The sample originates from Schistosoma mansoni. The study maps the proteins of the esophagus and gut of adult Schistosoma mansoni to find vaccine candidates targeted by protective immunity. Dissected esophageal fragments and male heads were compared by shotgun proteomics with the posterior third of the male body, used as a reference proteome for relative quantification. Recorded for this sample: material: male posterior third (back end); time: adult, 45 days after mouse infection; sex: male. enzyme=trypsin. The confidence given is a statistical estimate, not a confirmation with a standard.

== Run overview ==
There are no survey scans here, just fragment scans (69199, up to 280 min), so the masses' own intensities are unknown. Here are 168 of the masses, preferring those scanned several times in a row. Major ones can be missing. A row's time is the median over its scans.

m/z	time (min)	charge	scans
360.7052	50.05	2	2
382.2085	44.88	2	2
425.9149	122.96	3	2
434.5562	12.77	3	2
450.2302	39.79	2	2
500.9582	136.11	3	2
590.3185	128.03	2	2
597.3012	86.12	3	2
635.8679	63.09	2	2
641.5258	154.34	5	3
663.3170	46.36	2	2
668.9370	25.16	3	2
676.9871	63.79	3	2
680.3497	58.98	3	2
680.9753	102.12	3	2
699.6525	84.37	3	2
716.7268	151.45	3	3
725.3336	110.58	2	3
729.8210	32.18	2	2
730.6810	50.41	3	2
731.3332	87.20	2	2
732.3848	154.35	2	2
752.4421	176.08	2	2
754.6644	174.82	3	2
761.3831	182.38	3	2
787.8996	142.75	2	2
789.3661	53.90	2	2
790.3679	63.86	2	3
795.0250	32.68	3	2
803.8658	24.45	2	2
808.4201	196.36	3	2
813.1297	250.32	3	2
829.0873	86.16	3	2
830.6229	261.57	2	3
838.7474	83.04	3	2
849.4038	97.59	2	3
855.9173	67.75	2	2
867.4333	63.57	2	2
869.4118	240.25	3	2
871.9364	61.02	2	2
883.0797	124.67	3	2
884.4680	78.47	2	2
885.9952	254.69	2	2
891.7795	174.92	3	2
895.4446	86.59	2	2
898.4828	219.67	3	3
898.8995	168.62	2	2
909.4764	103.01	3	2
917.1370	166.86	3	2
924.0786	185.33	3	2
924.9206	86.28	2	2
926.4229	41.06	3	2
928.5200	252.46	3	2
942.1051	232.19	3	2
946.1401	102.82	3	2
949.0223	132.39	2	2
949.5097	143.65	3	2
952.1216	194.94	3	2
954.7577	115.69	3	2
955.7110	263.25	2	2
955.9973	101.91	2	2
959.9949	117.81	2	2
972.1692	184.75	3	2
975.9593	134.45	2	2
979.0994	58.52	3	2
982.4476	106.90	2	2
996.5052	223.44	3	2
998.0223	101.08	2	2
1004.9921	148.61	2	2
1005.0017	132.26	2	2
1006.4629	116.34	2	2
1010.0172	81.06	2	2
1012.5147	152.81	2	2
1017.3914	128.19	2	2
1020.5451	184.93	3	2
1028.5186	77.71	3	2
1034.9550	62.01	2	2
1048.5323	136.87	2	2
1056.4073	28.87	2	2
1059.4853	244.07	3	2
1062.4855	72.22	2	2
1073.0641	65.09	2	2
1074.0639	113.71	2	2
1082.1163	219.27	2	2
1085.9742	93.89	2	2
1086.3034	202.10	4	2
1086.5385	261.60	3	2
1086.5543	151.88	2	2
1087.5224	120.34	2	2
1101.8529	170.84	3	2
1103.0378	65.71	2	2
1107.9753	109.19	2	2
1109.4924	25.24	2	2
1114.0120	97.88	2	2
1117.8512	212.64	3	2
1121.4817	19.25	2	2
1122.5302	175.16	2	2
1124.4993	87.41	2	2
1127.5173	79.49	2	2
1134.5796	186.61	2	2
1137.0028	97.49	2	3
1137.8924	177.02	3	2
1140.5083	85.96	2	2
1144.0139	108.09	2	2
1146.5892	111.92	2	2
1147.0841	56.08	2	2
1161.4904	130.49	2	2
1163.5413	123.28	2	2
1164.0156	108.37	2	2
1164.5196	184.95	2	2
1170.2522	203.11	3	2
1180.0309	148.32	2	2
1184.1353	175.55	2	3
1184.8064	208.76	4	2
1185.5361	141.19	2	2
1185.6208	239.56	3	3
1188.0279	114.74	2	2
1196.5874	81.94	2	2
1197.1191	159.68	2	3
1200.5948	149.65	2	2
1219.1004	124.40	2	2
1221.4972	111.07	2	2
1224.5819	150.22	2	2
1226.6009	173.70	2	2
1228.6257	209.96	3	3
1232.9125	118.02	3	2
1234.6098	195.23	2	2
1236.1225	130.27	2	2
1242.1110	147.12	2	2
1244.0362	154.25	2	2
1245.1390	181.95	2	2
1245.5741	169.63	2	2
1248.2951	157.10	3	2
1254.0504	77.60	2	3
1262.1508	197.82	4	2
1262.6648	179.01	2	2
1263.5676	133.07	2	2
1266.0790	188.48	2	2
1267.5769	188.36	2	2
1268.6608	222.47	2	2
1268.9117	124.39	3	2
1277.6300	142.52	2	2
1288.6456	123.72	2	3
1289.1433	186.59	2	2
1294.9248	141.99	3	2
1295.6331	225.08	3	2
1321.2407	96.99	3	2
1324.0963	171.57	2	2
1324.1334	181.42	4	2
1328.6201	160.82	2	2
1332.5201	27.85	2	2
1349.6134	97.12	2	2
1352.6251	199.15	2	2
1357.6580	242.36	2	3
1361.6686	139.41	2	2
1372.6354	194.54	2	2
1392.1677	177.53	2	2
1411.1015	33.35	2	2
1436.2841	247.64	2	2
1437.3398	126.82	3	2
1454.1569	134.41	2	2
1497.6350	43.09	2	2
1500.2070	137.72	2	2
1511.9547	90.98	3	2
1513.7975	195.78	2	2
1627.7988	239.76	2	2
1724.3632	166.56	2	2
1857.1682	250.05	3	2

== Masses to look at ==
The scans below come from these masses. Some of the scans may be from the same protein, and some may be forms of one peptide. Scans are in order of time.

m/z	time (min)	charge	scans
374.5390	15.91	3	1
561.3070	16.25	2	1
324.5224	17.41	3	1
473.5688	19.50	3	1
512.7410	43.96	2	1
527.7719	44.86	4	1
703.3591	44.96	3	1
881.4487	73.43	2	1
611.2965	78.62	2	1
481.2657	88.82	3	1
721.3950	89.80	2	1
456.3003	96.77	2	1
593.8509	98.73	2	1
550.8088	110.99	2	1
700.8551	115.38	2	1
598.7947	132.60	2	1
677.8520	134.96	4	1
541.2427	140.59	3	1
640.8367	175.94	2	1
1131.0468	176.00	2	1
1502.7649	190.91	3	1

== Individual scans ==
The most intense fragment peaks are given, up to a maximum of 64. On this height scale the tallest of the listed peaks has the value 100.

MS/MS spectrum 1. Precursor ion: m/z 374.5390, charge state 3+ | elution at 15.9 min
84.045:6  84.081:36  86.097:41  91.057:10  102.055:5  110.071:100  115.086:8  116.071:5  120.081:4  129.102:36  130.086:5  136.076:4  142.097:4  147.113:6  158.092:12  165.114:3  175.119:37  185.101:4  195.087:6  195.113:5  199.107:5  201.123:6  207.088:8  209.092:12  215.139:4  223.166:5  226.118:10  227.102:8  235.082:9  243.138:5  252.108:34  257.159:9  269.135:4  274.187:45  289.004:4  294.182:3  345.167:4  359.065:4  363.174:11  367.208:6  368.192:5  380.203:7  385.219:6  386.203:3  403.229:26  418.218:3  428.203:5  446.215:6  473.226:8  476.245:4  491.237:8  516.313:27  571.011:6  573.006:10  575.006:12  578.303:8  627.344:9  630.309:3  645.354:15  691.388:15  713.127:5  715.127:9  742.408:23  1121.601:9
Peptide call: HNKPEIEVR [0.99]
Protein: Actin-related protein 2/3 complex subunit 4 (A0A5K4FDI4)
Fragment matches: 84.045: Imm-E-H2O; 84.081: Imm-K-NH3; 86.097: Imm-L/I; 102.055: Imm-E; 110.071: Imm-H; 158.092: y1-NH3; 175.119: y1; 199.107: int. PE-CO; 209.092: int. PE-H2O; 227.102: int. PE; 235.082: b2-NH3; 252.108: b2; 257.159: y2-NH3; 274.187: y2; 363.174: b3-NH3; 380.203: b3; 385.219: y3-H2O; 386.203: y3-NH3; 403.229: y3; 516.313: y4; 627.344: y5-H2O; 645.354: y5; 742.408: y6; 1121.601: p

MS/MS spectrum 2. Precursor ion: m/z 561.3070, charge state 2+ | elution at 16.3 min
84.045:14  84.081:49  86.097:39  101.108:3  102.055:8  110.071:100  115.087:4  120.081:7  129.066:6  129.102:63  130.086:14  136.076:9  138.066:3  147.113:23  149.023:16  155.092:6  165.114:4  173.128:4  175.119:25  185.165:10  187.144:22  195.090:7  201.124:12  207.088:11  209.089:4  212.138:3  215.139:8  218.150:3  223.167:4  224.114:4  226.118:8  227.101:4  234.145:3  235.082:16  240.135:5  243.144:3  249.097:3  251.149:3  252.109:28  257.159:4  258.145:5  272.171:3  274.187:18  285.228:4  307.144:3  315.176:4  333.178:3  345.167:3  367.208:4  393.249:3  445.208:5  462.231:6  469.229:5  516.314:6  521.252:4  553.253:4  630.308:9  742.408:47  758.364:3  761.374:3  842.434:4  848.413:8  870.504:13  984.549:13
The same neutral mass as scan 1, in a different charge state and at about the same time. Recurring here: that scan's b2, y1, y2, y4 and y6.
Peptide call: HNKPEIEVR [0.99]
Protein: Actin-related protein 2/3 complex subunit 4 (A0A5K4FDI4)
Fragment matches: 84.045: Imm-E-H2O; 84.081: Imm-K-NH3; 86.097: Imm-L/I; 101.108: Imm-K; 102.055: Imm-E; 110.071: Imm-H; 175.119: y1; 224.114: a2; 227.101: int. PE; 235.082: b2-NH3; 243.144: int. NK; 252.109: b2; 257.159: y2-NH3; 274.187: y2; 469.229: int. PEIE; 516.314: y4; 742.408: y6; 870.504: y7; 984.549: y8

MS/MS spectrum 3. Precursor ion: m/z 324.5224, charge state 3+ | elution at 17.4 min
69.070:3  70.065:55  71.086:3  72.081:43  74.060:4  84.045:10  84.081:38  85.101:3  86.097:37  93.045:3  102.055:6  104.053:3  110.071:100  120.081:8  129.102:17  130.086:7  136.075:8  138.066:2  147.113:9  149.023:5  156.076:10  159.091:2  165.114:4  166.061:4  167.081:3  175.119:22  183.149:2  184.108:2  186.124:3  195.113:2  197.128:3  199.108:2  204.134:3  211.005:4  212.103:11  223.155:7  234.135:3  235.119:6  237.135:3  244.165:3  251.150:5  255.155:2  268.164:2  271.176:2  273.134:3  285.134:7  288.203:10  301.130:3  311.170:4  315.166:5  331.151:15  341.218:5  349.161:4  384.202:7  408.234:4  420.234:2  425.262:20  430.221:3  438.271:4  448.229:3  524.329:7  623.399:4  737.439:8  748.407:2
Peptide call: HPNVVHLR [0.99]
Protein: Serine/threonine kinase (A0A3Q0KJY5)
Fragment matches: 70.065: Imm-P; 72.081: Imm-V; 86.097: Imm-L/I; 110.071: Imm-H; 175.119: y1; 184.108: int. PN-CO; 212.103: int. PN; 223.155: int. HL-CO; 235.119: b2; 237.135: int. VH; 251.150: int. HL; 271.176: y2-NH3; 288.203: y2; 311.170: int. PNV; 331.151: b3-H2O; 349.161: b3; 408.234: y3-NH3; 420.234: a4; 425.262: y3; 430.221: b4-H2O; 448.229: b4; 524.329: y4; 623.399: y5; 737.439: y6

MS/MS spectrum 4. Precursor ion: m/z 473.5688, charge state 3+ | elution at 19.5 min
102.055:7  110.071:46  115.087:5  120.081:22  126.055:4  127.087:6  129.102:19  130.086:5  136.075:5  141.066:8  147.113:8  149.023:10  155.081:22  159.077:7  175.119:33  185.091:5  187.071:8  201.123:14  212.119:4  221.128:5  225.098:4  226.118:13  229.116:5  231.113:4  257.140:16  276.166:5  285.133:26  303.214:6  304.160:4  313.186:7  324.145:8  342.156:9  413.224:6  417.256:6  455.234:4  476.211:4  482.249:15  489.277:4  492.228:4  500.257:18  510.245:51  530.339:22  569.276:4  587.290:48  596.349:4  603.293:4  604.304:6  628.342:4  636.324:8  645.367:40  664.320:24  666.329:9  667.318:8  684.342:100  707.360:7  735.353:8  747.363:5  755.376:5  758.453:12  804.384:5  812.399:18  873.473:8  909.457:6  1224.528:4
Peptide call: HFGPAPGAPSSHTR [0.99]
Protein: 60S ribosomal protein L18, putative (G4LUU2)
Fragment matches: 110.071: Imm-H; 120.081: Imm-F; 127.087: int. GP-CO; 155.081: int. GP; 175.119: y1; 185.091: int. PS; 225.098: int. SH; 226.118: int. GPA; 257.140: a2; 276.166: y2; 285.133: b2; 324.145: b3-H2O; 342.156: b3; 413.224: y3; 455.234: y9++; 482.249: y4-H2O; 500.257: y4; 510.245: b5; 569.276: y5-H2O; 587.290: y5; 636.324: a7; 664.320: b7; 666.329: y6-H2O; 667.318: y6-NH3; 684.342: y6; 707.360: a8; 735.353: b8; 755.376: y7; 812.399: y8; 909.457: y9

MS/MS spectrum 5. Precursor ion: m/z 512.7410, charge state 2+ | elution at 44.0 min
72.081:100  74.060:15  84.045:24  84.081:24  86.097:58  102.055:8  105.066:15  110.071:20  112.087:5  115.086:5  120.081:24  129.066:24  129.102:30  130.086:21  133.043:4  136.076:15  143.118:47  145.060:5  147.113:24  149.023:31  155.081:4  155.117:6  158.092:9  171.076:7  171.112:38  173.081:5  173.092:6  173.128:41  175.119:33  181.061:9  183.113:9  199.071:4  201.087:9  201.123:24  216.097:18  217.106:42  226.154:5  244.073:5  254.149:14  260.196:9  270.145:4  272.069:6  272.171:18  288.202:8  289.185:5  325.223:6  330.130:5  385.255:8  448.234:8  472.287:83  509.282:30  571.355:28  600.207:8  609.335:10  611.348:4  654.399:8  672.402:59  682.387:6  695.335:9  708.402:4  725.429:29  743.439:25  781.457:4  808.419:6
Peptide call: QC[Carbamidomethyl]AEEFLK [0.90]
Protein: Actin-related protein 2/3 complex subunit 4 (A0A5K4FDI4)
Fragment matches: 84.045: Imm-E-H2O; 84.081: Imm-K-NH3; 86.097: Imm-L/I; 102.055: Imm-E; 120.081: Imm-F; 129.102: y1-H2O; 130.086: y1-NH3; 133.043: Imm-C(cam); 147.113: y1; 260.196: y2; 272.069: b2-NH3; 600.207: b5-H2O

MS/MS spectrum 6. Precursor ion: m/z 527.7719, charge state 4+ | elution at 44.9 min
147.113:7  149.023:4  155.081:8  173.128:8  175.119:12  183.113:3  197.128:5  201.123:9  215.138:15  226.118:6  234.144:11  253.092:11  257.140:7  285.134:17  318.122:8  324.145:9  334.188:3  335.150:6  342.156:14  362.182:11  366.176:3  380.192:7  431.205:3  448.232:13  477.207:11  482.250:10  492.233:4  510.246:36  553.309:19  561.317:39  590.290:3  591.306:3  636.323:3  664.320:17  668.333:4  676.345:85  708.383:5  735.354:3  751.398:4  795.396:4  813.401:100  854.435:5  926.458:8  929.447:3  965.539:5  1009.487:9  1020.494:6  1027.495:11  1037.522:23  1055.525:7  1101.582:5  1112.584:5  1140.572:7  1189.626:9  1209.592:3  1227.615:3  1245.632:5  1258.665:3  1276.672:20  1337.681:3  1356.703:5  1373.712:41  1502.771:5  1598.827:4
Relative to scan 4, the neutral mass is about 689.37 Da heavier. Recurring here: that scan's b2, b3, b5, b7 and b8. Moved by the same mass: that scan's y2 to 965.539 (y8 here), y4 to 1189.626 (y10 here), y5 to 1276.672 (y11 here), y6 to 1373.712 (y12 here), y9 to 1598.827 (y15 here).
Peptide call: HFGPAPGAPSSHTRPYTISK [0.99]
Protein: 60S ribosomal protein L18, putative (G4LUU2)
Fragment matches: 147.113: y1; 226.118: int. GPA; 234.144: y2; 257.140: a2; 285.134: b2; 324.145: b3-H2O; 342.156: b3; 482.250: y13+++; 492.233: b5-H2O; 510.246: b5; 636.323: a7; 664.320: b7; 708.383: y6; 735.354: b8; 751.398: y14++; 929.447: b18-NH3++; 965.539: y8; 1189.626: y10; 1258.665: y11-H2O; 1276.672: y11; 1356.703: y12-NH3; 1373.712: y12; 1598.827: y15

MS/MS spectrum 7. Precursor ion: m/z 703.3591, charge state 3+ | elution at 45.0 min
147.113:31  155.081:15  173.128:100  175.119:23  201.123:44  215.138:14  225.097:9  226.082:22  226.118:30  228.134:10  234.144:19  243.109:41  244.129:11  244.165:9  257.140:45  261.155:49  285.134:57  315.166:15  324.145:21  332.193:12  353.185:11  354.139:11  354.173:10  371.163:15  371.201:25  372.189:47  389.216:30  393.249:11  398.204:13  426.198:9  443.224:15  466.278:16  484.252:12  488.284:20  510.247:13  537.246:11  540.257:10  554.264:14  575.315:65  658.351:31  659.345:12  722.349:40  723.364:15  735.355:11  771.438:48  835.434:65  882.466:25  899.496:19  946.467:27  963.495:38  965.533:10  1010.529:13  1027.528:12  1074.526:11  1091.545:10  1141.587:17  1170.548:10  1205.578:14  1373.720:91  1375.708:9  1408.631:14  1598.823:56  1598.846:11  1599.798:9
The same neutral mass as scan 6, at another charge and at about the same time. Shared peaks include that scan's b2, b5, b8, y1, y2, y8, y12 and y15.
Peptide call: HFGPAPGAPSSHTRPYTISK [0.90]
Protein: 60S ribosomal protein L18, putative (G4LUU2)
Fragment matches: 147.113: y1; 226.118: int. GPA; 234.144: y2; 257.140: a2; 285.134: b2; 324.145: b3-H2O; 510.247: b5; 735.355: b8; 835.434: y16++; 965.533: y8; 1373.720: y12; 1598.823: y15

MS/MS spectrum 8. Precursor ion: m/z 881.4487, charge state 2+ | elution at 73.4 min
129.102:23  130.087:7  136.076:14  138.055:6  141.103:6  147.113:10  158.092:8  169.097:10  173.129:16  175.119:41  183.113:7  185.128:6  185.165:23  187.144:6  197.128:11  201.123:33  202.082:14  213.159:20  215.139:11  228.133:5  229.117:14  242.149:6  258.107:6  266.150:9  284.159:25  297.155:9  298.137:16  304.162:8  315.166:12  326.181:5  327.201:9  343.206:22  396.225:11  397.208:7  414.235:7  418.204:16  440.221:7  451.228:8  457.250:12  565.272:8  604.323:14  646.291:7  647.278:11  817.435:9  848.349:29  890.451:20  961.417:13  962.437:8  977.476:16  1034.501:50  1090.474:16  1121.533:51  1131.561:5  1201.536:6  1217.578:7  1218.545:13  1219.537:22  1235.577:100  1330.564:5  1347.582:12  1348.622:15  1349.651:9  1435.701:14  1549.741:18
Peptide call: LVNSLNSGSGTQFNPAR [0.99]
Protein: Putative collagen alpha-1(V) chain (A0A3Q0KS63)
Fragment matches: 141.103: int. PA-CO; 158.092: y1-NH3; 169.097: int. PA; 173.129: int. SL-CO; 175.119: y1; 183.113: int. SL-H2O; 185.165: a2; 201.123: int. SL; 202.082: int. NS; 213.159: b2; 228.133: int. LN; 297.155: int. NSL-H2O; 315.166: int. NSL; 326.181: y3-NH3; 327.201: b3; 343.206: y3; 396.225: b4-H2O; 397.208: b4-NH3; 414.235: b4; 440.221: y4-NH3; 457.250: y4; 604.323: y5; 890.451: y8; 977.476: y9; 1034.501: y10; 1121.533: y11; 1217.578: y12-H2O; 1218.545: y12-NH3; 1235.577: y12; 1435.701: y14; 1549.741: y15

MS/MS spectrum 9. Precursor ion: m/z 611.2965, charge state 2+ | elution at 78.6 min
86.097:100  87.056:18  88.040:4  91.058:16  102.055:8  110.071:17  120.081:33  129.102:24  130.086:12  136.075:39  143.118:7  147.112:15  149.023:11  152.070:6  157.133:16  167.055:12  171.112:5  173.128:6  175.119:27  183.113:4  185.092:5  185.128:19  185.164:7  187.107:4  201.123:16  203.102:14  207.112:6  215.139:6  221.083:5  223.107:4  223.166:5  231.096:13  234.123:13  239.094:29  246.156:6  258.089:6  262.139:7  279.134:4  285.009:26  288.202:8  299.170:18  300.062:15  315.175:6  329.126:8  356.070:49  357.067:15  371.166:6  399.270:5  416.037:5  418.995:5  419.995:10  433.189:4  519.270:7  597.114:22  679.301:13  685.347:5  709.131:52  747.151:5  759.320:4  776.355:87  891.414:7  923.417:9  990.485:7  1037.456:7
Peptide call: LANFPC[Carbamidomethyl]AIC[Carbamidomethyl]R [0.99]
Protein: Putative collagen alpha-1(V) chain (A0A3Q0KS63)
Fragment matches: 86.097: Imm-L/I; 87.056: Imm-N; 120.081: Imm-F; 157.133: a2; 175.119: y1; 185.128: b2; 299.170: b3; 329.126: int. PC[Carbamidomethyl]A; 519.270: y4; 679.301: y5; 759.320: y6-NH3; 776.355: y6; 923.417: y7; 1037.456: y8

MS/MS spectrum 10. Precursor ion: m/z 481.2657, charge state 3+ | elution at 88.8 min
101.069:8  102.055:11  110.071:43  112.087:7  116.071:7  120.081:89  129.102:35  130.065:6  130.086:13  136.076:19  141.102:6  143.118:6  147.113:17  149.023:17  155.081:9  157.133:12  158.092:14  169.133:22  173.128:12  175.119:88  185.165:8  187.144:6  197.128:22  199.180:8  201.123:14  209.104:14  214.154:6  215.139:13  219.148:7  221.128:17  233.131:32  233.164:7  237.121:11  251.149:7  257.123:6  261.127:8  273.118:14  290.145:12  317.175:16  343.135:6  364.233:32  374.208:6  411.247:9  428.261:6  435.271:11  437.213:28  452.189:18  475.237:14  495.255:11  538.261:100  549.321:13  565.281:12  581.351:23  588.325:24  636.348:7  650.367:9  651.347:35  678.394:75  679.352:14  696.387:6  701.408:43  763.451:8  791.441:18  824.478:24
Peptide call: ILHAGGEIITFDR [0.99]
Protein: 60S ribosomal protein L18, putative (G4LUU2)
Fragment matches: 102.055: Imm-E; 110.071: Imm-H; 112.087: Imm-R-NH3; 120.081: Imm-F; 158.092: y1-NH3; 175.119: y1; 187.144: int. IT-CO; 197.128: int. IT-H2O; 199.180: a2; 209.104: int. HA; 215.139: int. IT; 251.149: int. LH; 273.118: y2-NH3; 290.145: y2; 317.175: y5-H2O++; 364.233: b3; 374.208: y6-NH3++; 435.271: b4; 437.213: y3; 495.255: y9-H2O++; 538.261: y4; 549.321: b6; 651.347: y5; 763.451: a8; 791.441: b8

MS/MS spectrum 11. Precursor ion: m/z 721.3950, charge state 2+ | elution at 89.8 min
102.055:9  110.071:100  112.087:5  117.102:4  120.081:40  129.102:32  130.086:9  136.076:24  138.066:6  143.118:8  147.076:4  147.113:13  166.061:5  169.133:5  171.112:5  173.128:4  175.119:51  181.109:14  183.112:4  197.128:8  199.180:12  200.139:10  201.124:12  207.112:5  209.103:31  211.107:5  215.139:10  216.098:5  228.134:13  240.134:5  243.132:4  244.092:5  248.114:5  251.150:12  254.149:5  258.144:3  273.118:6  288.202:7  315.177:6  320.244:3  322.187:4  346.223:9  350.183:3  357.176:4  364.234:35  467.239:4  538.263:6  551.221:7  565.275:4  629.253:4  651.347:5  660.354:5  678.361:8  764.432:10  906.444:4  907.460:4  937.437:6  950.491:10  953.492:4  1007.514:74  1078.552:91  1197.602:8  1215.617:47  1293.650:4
The same neutral mass as scan 10, at another charge. The peaks in common include that scan's b3, y1, y4 and y5.
Peptide call: ILHAGGEIITFDR [0.99]
Protein: 60S ribosomal protein L18, putative (G4LUU2)
Fragment matches: 102.055: Imm-E; 110.071: Imm-H; 112.087: Imm-R-NH3; 120.081: Imm-F; 175.119: y1; 181.109: int. HA-CO; 197.128: int. IT-H2O; 199.180: a2; 209.103: int. HA; 215.139: int. IT; 243.132: int. EI; 244.092: int. GGE; 251.150: int. LH; 273.118: y2-NH3; 322.187: int. LHA; 346.223: b3-H2O; 357.176: int. GGEI; 364.234: b3; 467.239: y8-NH3++; 538.263: y4; 651.347: y5; 660.354: b7-H2O; 678.361: b7; 764.432: y6; 950.491: y8; 1007.514: y9; 1078.552: y10; 1197.602: y11-H2O; 1215.617: y11

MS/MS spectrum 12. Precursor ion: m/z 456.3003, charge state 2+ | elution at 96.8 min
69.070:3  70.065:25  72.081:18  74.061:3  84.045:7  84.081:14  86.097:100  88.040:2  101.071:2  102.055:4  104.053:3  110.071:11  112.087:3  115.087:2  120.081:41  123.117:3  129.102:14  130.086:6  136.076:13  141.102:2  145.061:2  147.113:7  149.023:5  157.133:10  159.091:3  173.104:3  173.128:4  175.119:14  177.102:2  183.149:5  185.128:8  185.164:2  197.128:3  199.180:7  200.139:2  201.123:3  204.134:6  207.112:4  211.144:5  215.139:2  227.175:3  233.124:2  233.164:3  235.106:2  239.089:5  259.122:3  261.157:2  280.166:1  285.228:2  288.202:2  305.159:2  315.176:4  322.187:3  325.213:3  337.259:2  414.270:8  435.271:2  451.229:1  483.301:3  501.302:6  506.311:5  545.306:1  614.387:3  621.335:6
Peptide call: LAILSPLGK [0.99]
Protein: 60S ribosomal protein L18, putative (G4LUU2)
Fragment matches: 70.065: Imm-P; 84.081: Imm-K-NH3; 86.097: Imm-L/I; 129.102: y1-H2O; 130.086: y1-NH3; 147.113: y1; 157.133: a2; 173.128: int. LS-CO; 183.149: int. PL-CO; 185.128: b2; 199.180: int. IL-CO; 201.123: int. LS; 204.134: y2; 211.144: int. PL; 227.175: int. IL; 414.270: y4; 501.302: y5; 614.387: y6

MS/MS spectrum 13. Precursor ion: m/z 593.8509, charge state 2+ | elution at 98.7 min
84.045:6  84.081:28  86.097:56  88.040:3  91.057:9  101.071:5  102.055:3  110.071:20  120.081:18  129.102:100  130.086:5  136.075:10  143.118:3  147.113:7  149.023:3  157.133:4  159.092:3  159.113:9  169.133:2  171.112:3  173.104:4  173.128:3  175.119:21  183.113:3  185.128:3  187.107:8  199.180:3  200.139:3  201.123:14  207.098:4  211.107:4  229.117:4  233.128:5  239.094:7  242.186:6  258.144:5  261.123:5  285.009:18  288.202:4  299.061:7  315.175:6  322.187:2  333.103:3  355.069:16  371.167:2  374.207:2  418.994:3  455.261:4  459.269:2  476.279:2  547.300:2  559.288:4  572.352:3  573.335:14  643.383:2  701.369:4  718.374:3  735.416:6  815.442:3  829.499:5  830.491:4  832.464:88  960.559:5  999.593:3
Peptide call: [Acetyl]-ALKPYLNAVR [0.99]
Protein: Actin-related protein 2/3 complex subunit 4 (A0A5K4FDI4)
Fragment matches: 84.081: Imm-K-NH3; 86.097: Imm-L/I; 136.075: Imm-Y; 175.119: y1; 374.207: int. PYL; 459.269: y4; 559.288: int. PYLNA; 572.352: y5; 735.416: y6; 815.442: y7-NH3; 832.464: y7; 960.559: y8

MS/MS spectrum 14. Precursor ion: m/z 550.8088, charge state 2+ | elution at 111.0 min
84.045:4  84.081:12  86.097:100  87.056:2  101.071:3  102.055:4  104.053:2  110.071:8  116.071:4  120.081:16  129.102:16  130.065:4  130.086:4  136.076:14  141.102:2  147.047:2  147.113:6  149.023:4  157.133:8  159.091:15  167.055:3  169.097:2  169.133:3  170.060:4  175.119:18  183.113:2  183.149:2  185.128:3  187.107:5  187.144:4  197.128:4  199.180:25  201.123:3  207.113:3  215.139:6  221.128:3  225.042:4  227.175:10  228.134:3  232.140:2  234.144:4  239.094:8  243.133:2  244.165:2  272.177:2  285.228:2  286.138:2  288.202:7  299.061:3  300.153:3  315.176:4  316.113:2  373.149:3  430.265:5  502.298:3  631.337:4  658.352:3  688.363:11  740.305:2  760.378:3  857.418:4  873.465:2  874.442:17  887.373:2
Peptide call: IIWGEIVDR [0.99]
Protein: Putative oxalate:formate antiporter (A0A3Q0KME7)
Fragment matches: 84.045: Imm-E-H2O; 86.097: Imm-L/I; 102.055: Imm-E; 159.091: Imm-W; 175.119: y1; 199.180: a2; 215.139: int. EI-CO; 227.175: b2; 243.133: int. EI; 300.153: int. GEI; 373.149: int. WGE; 502.298: y4; 631.337: y5; 688.363: y6; 857.418: y7-NH3; 874.442: y7

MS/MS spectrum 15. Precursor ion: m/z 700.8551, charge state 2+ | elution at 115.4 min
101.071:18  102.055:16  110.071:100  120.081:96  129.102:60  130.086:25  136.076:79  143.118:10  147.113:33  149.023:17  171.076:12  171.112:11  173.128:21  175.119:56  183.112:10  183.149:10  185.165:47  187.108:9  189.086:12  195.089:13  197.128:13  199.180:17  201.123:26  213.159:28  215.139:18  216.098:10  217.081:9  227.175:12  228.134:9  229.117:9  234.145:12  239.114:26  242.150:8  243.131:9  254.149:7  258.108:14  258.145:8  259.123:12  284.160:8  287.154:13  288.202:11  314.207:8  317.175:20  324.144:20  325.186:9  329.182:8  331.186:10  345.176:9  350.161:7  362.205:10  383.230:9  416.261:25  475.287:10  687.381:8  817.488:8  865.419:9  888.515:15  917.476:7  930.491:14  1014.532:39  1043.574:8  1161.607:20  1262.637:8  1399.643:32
Peptide call: HTFPWLSDAGLR selected as M+1 [0.99]
Protein: Serine/threonine kinase (A0A3Q0KJY5)
Fragment matches: 110.071: Imm-H; 120.081: Imm-F; 175.119: y1; 239.114: b2; 242.150: int. AGL; 288.202: y2; 416.261: y4; 917.476: y8; 1014.532: y9; 1161.607: y10; 1262.637: y11

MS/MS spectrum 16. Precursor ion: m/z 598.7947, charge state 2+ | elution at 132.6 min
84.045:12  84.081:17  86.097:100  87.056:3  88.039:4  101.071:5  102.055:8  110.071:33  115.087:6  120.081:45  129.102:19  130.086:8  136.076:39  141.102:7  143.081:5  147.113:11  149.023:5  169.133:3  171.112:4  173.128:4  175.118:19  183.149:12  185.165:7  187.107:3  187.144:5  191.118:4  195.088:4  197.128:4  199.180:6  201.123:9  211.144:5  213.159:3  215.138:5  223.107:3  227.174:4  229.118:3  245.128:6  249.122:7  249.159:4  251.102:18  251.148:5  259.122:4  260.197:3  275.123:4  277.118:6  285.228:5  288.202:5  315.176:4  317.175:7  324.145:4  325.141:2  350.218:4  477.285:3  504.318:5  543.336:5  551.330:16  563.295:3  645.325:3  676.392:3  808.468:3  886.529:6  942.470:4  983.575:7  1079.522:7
Peptide call: DYDDLAPFIK [0.90]
Protein: Lon protease homolog, mitochondrial (A0A3Q0KL23)
Fragment matches: 84.081: Imm-K-NH3; 86.097: Imm-L/I; 88.039: a1; 120.081: Imm-F; 129.102: y1-H2O; 130.086: y1-NH3; 136.076: Imm-Y; 147.113: y1; 251.102: a2; 260.197: y2; 504.318: y4

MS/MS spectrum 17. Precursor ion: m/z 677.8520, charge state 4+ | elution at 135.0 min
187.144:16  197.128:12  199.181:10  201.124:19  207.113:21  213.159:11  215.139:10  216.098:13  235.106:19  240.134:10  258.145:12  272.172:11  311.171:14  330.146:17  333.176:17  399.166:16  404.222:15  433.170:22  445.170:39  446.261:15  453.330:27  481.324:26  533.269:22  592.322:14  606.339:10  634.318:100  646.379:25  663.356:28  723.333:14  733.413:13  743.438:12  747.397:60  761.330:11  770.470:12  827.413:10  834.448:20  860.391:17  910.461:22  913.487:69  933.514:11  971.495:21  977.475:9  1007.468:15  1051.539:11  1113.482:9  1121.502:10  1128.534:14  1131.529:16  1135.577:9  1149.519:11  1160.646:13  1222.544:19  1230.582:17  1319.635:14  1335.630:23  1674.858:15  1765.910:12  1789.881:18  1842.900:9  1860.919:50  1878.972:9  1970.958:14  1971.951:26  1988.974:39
Peptide call: RKPVPGYDISFLITNFHTEQMSK [0.90]
Protein: Actin-related protein 2/3 complex subunit 4 (A0A5K4FDI4)
Fragment matches: 453.330: a4; 481.324: b4; 723.333: y6; 860.391: y7; 913.487: b8; 1007.468: y8; 1121.502: y9; 1222.544: y10; 1335.630: y11
Probably mixed in: IAANHVLLNQHC[Carbamidomethyl]SGHLIHTLESYQSLLGEK, 5+, precursor 677.35. Ions: 333.176: y3; 446.261: y4; 606.339: b6; 646.379: y6; 1878.972: b17

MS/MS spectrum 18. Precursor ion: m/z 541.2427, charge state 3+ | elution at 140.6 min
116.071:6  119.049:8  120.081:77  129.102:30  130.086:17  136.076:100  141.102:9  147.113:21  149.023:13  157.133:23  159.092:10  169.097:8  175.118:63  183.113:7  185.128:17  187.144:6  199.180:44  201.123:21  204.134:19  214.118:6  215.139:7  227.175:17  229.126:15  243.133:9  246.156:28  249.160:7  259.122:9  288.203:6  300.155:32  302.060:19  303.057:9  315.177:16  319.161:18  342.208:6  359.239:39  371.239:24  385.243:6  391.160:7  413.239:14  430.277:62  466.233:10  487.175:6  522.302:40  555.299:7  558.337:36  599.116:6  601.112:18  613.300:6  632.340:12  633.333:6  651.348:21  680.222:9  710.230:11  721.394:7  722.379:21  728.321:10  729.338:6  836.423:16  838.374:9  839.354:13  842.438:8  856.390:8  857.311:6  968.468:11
Peptide call: no confident match
Some peaks fit a peptide that may have been co-isolated: LADLIEMNAEYIAR, 3+, precursor 541.28. Ions: 175.118: y1; 185.128: b2; 246.156: y2; 300.155: b3; 359.239: y3; 413.239: b4; 522.302: y4; 651.348: y5; 722.379: y6; 836.423: y7

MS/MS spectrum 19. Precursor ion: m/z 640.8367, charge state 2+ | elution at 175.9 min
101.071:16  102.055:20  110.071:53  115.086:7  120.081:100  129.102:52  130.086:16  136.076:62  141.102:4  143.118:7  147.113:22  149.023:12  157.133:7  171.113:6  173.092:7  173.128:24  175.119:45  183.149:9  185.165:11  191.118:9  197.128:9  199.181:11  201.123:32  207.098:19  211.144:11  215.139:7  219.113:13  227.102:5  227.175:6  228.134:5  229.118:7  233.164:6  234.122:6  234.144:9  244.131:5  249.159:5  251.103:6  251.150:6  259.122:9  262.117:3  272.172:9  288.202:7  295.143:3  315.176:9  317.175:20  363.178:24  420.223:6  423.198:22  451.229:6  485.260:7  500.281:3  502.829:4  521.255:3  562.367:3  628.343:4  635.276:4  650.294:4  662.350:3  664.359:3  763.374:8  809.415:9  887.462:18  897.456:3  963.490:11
Peptide call: IPNFFELWSK [0.99]
Protein: Presequence protease, mitochondrial (A0A3Q0KP01)
Fragment matches: 102.055: Imm-E; 120.081: Imm-F; 129.102: y1-H2O; 130.086: y1-NH3; 147.113: y1; 183.149: a2; 211.144: b2; 234.144: y2; 420.223: y3; 662.350: y5; 809.415: y6

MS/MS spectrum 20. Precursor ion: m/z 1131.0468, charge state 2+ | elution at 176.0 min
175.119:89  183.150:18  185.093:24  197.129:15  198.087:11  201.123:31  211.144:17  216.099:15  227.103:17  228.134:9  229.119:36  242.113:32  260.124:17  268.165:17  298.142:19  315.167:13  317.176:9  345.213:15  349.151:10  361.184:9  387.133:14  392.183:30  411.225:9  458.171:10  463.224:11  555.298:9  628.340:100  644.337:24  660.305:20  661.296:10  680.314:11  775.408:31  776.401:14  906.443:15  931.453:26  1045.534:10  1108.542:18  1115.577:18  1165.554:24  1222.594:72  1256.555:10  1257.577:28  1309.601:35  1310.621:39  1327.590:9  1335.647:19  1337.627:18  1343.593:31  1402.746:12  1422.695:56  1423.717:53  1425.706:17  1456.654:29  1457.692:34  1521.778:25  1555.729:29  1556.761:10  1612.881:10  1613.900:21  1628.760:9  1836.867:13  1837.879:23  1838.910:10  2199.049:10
Peptide call: YAPRESTTSSVESMMTKVTR [0.60]
Protein: Gamma-tubulin complex component (A0A5K4FDB7), if the peptide is right
Fragment matches: 175.119: y1; 906.443: b8

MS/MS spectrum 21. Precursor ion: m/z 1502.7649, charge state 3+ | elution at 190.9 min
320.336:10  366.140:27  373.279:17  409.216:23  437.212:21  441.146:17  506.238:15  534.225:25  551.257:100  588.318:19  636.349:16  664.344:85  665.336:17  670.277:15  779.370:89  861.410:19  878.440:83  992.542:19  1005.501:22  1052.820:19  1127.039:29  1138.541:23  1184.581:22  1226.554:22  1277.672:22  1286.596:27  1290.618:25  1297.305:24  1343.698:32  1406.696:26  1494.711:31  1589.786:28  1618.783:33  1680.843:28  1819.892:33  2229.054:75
Peptide call: no confident match

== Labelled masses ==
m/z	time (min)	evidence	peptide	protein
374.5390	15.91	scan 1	HNKPEIEVR	Actin-related protein 2/3 complex subunit 4 (A0A5K4FDI4)
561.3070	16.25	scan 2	HNKPEIEVR	Actin-related protein 2/3 complex subunit 4 (A0A5K4FDI4)
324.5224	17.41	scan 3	HPNVVHLR	Serine/threonine kinase (A0A3Q0KJY5)
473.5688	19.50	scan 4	HFGPAPGAPSSHTR	60S ribosomal protein L18, putative (G4LUU2)
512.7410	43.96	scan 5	QC[Carbamidomethyl]AEEFLK	Actin-related protein 2/3 complex subunit 4 (A0A5K4FDI4)
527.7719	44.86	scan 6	HFGPAPGAPSSHTRPYTISK	60S ribosomal protein L18, putative (G4LUU2)
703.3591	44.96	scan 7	HFGPAPGAPSSHTRPYTISK	60S ribosomal protein L18, putative (G4LUU2)
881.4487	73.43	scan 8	LVNSLNSGSGTQFNPAR	Putative collagen alpha-1(V) chain (A0A3Q0KS63)
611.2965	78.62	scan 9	LANFPC[Carbamidomethyl]AIC[Carbamidomethyl]R	Putative collagen alpha-1(V) chain (A0A3Q0KS63)
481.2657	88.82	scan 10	ILHAGGEIITFDR	60S ribosomal protein L18, putative (G4LUU2)
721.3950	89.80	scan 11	ILHAGGEIITFDR	60S ribosomal protein L18, putative (G4LUU2)
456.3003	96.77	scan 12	LAILSPLGK	60S ribosomal protein L18, putative (G4LUU2)
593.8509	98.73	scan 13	[Acetyl]-ALKPYLNAVR	Actin-related protein 2/3 complex subunit 4 (A0A5K4FDI4)
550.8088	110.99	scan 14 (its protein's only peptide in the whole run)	IIWGEIVDR	Putative oxalate:formate antiporter (A0A3Q0KME7) (rests on one peptide)
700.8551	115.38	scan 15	HTFPWLSDAGLR selected as M+1	Serine/threonine kinase (A0A3Q0KJY5)
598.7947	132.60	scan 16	DYDDLAPFIK	Lon protease homolog, mitochondrial (A0A3Q0KL23)
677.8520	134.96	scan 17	RKPVPGYDISFLITNFHTEQMSK	Actin-related protein 2/3 complex subunit 4 (A0A5K4FDI4)
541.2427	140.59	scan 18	unlabelled	-
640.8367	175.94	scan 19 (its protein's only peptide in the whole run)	IPNFFELWSK	Presequence protease, mitochondrial (A0A3Q0KP01) (rests on one peptide)
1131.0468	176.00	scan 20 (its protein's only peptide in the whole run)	YAPRESTTSSVESMMTKVTR (uncertain)	Gamma-tubulin complex component (A0A5K4FDB7), if the peptide is right (rests on one peptide)
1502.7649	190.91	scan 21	unlabelled	-

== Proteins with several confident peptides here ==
- Scans 1, 2, 5, 13 and 17: 4 peptides of Actin-related protein 2/3 complex subunit 4 (A0A5K4FDI4). These scans cover residues 2-11, 31-39, 104-126 and 157-164 of its 167 residues.
- Scans 3 and 15: 2 peptides of Serine/threonine kinase (A0A3Q0KJY5). These scans cover residues 102-109 and 293-304 of its 387 residues.
- Scans 4, 6, 7, 10, 11 and 12: 4 peptides of 60S ribosomal protein L18, putative (G4LUU2). These scans cover residues 113-134 and 151-170 of its 188 residues.
- Scans 8 and 9: 2 peptides of Putative collagen alpha-1(V) chain (A0A3Q0KS63). These scans cover residues 15-24 and 1264-1280 of its 1540 residues.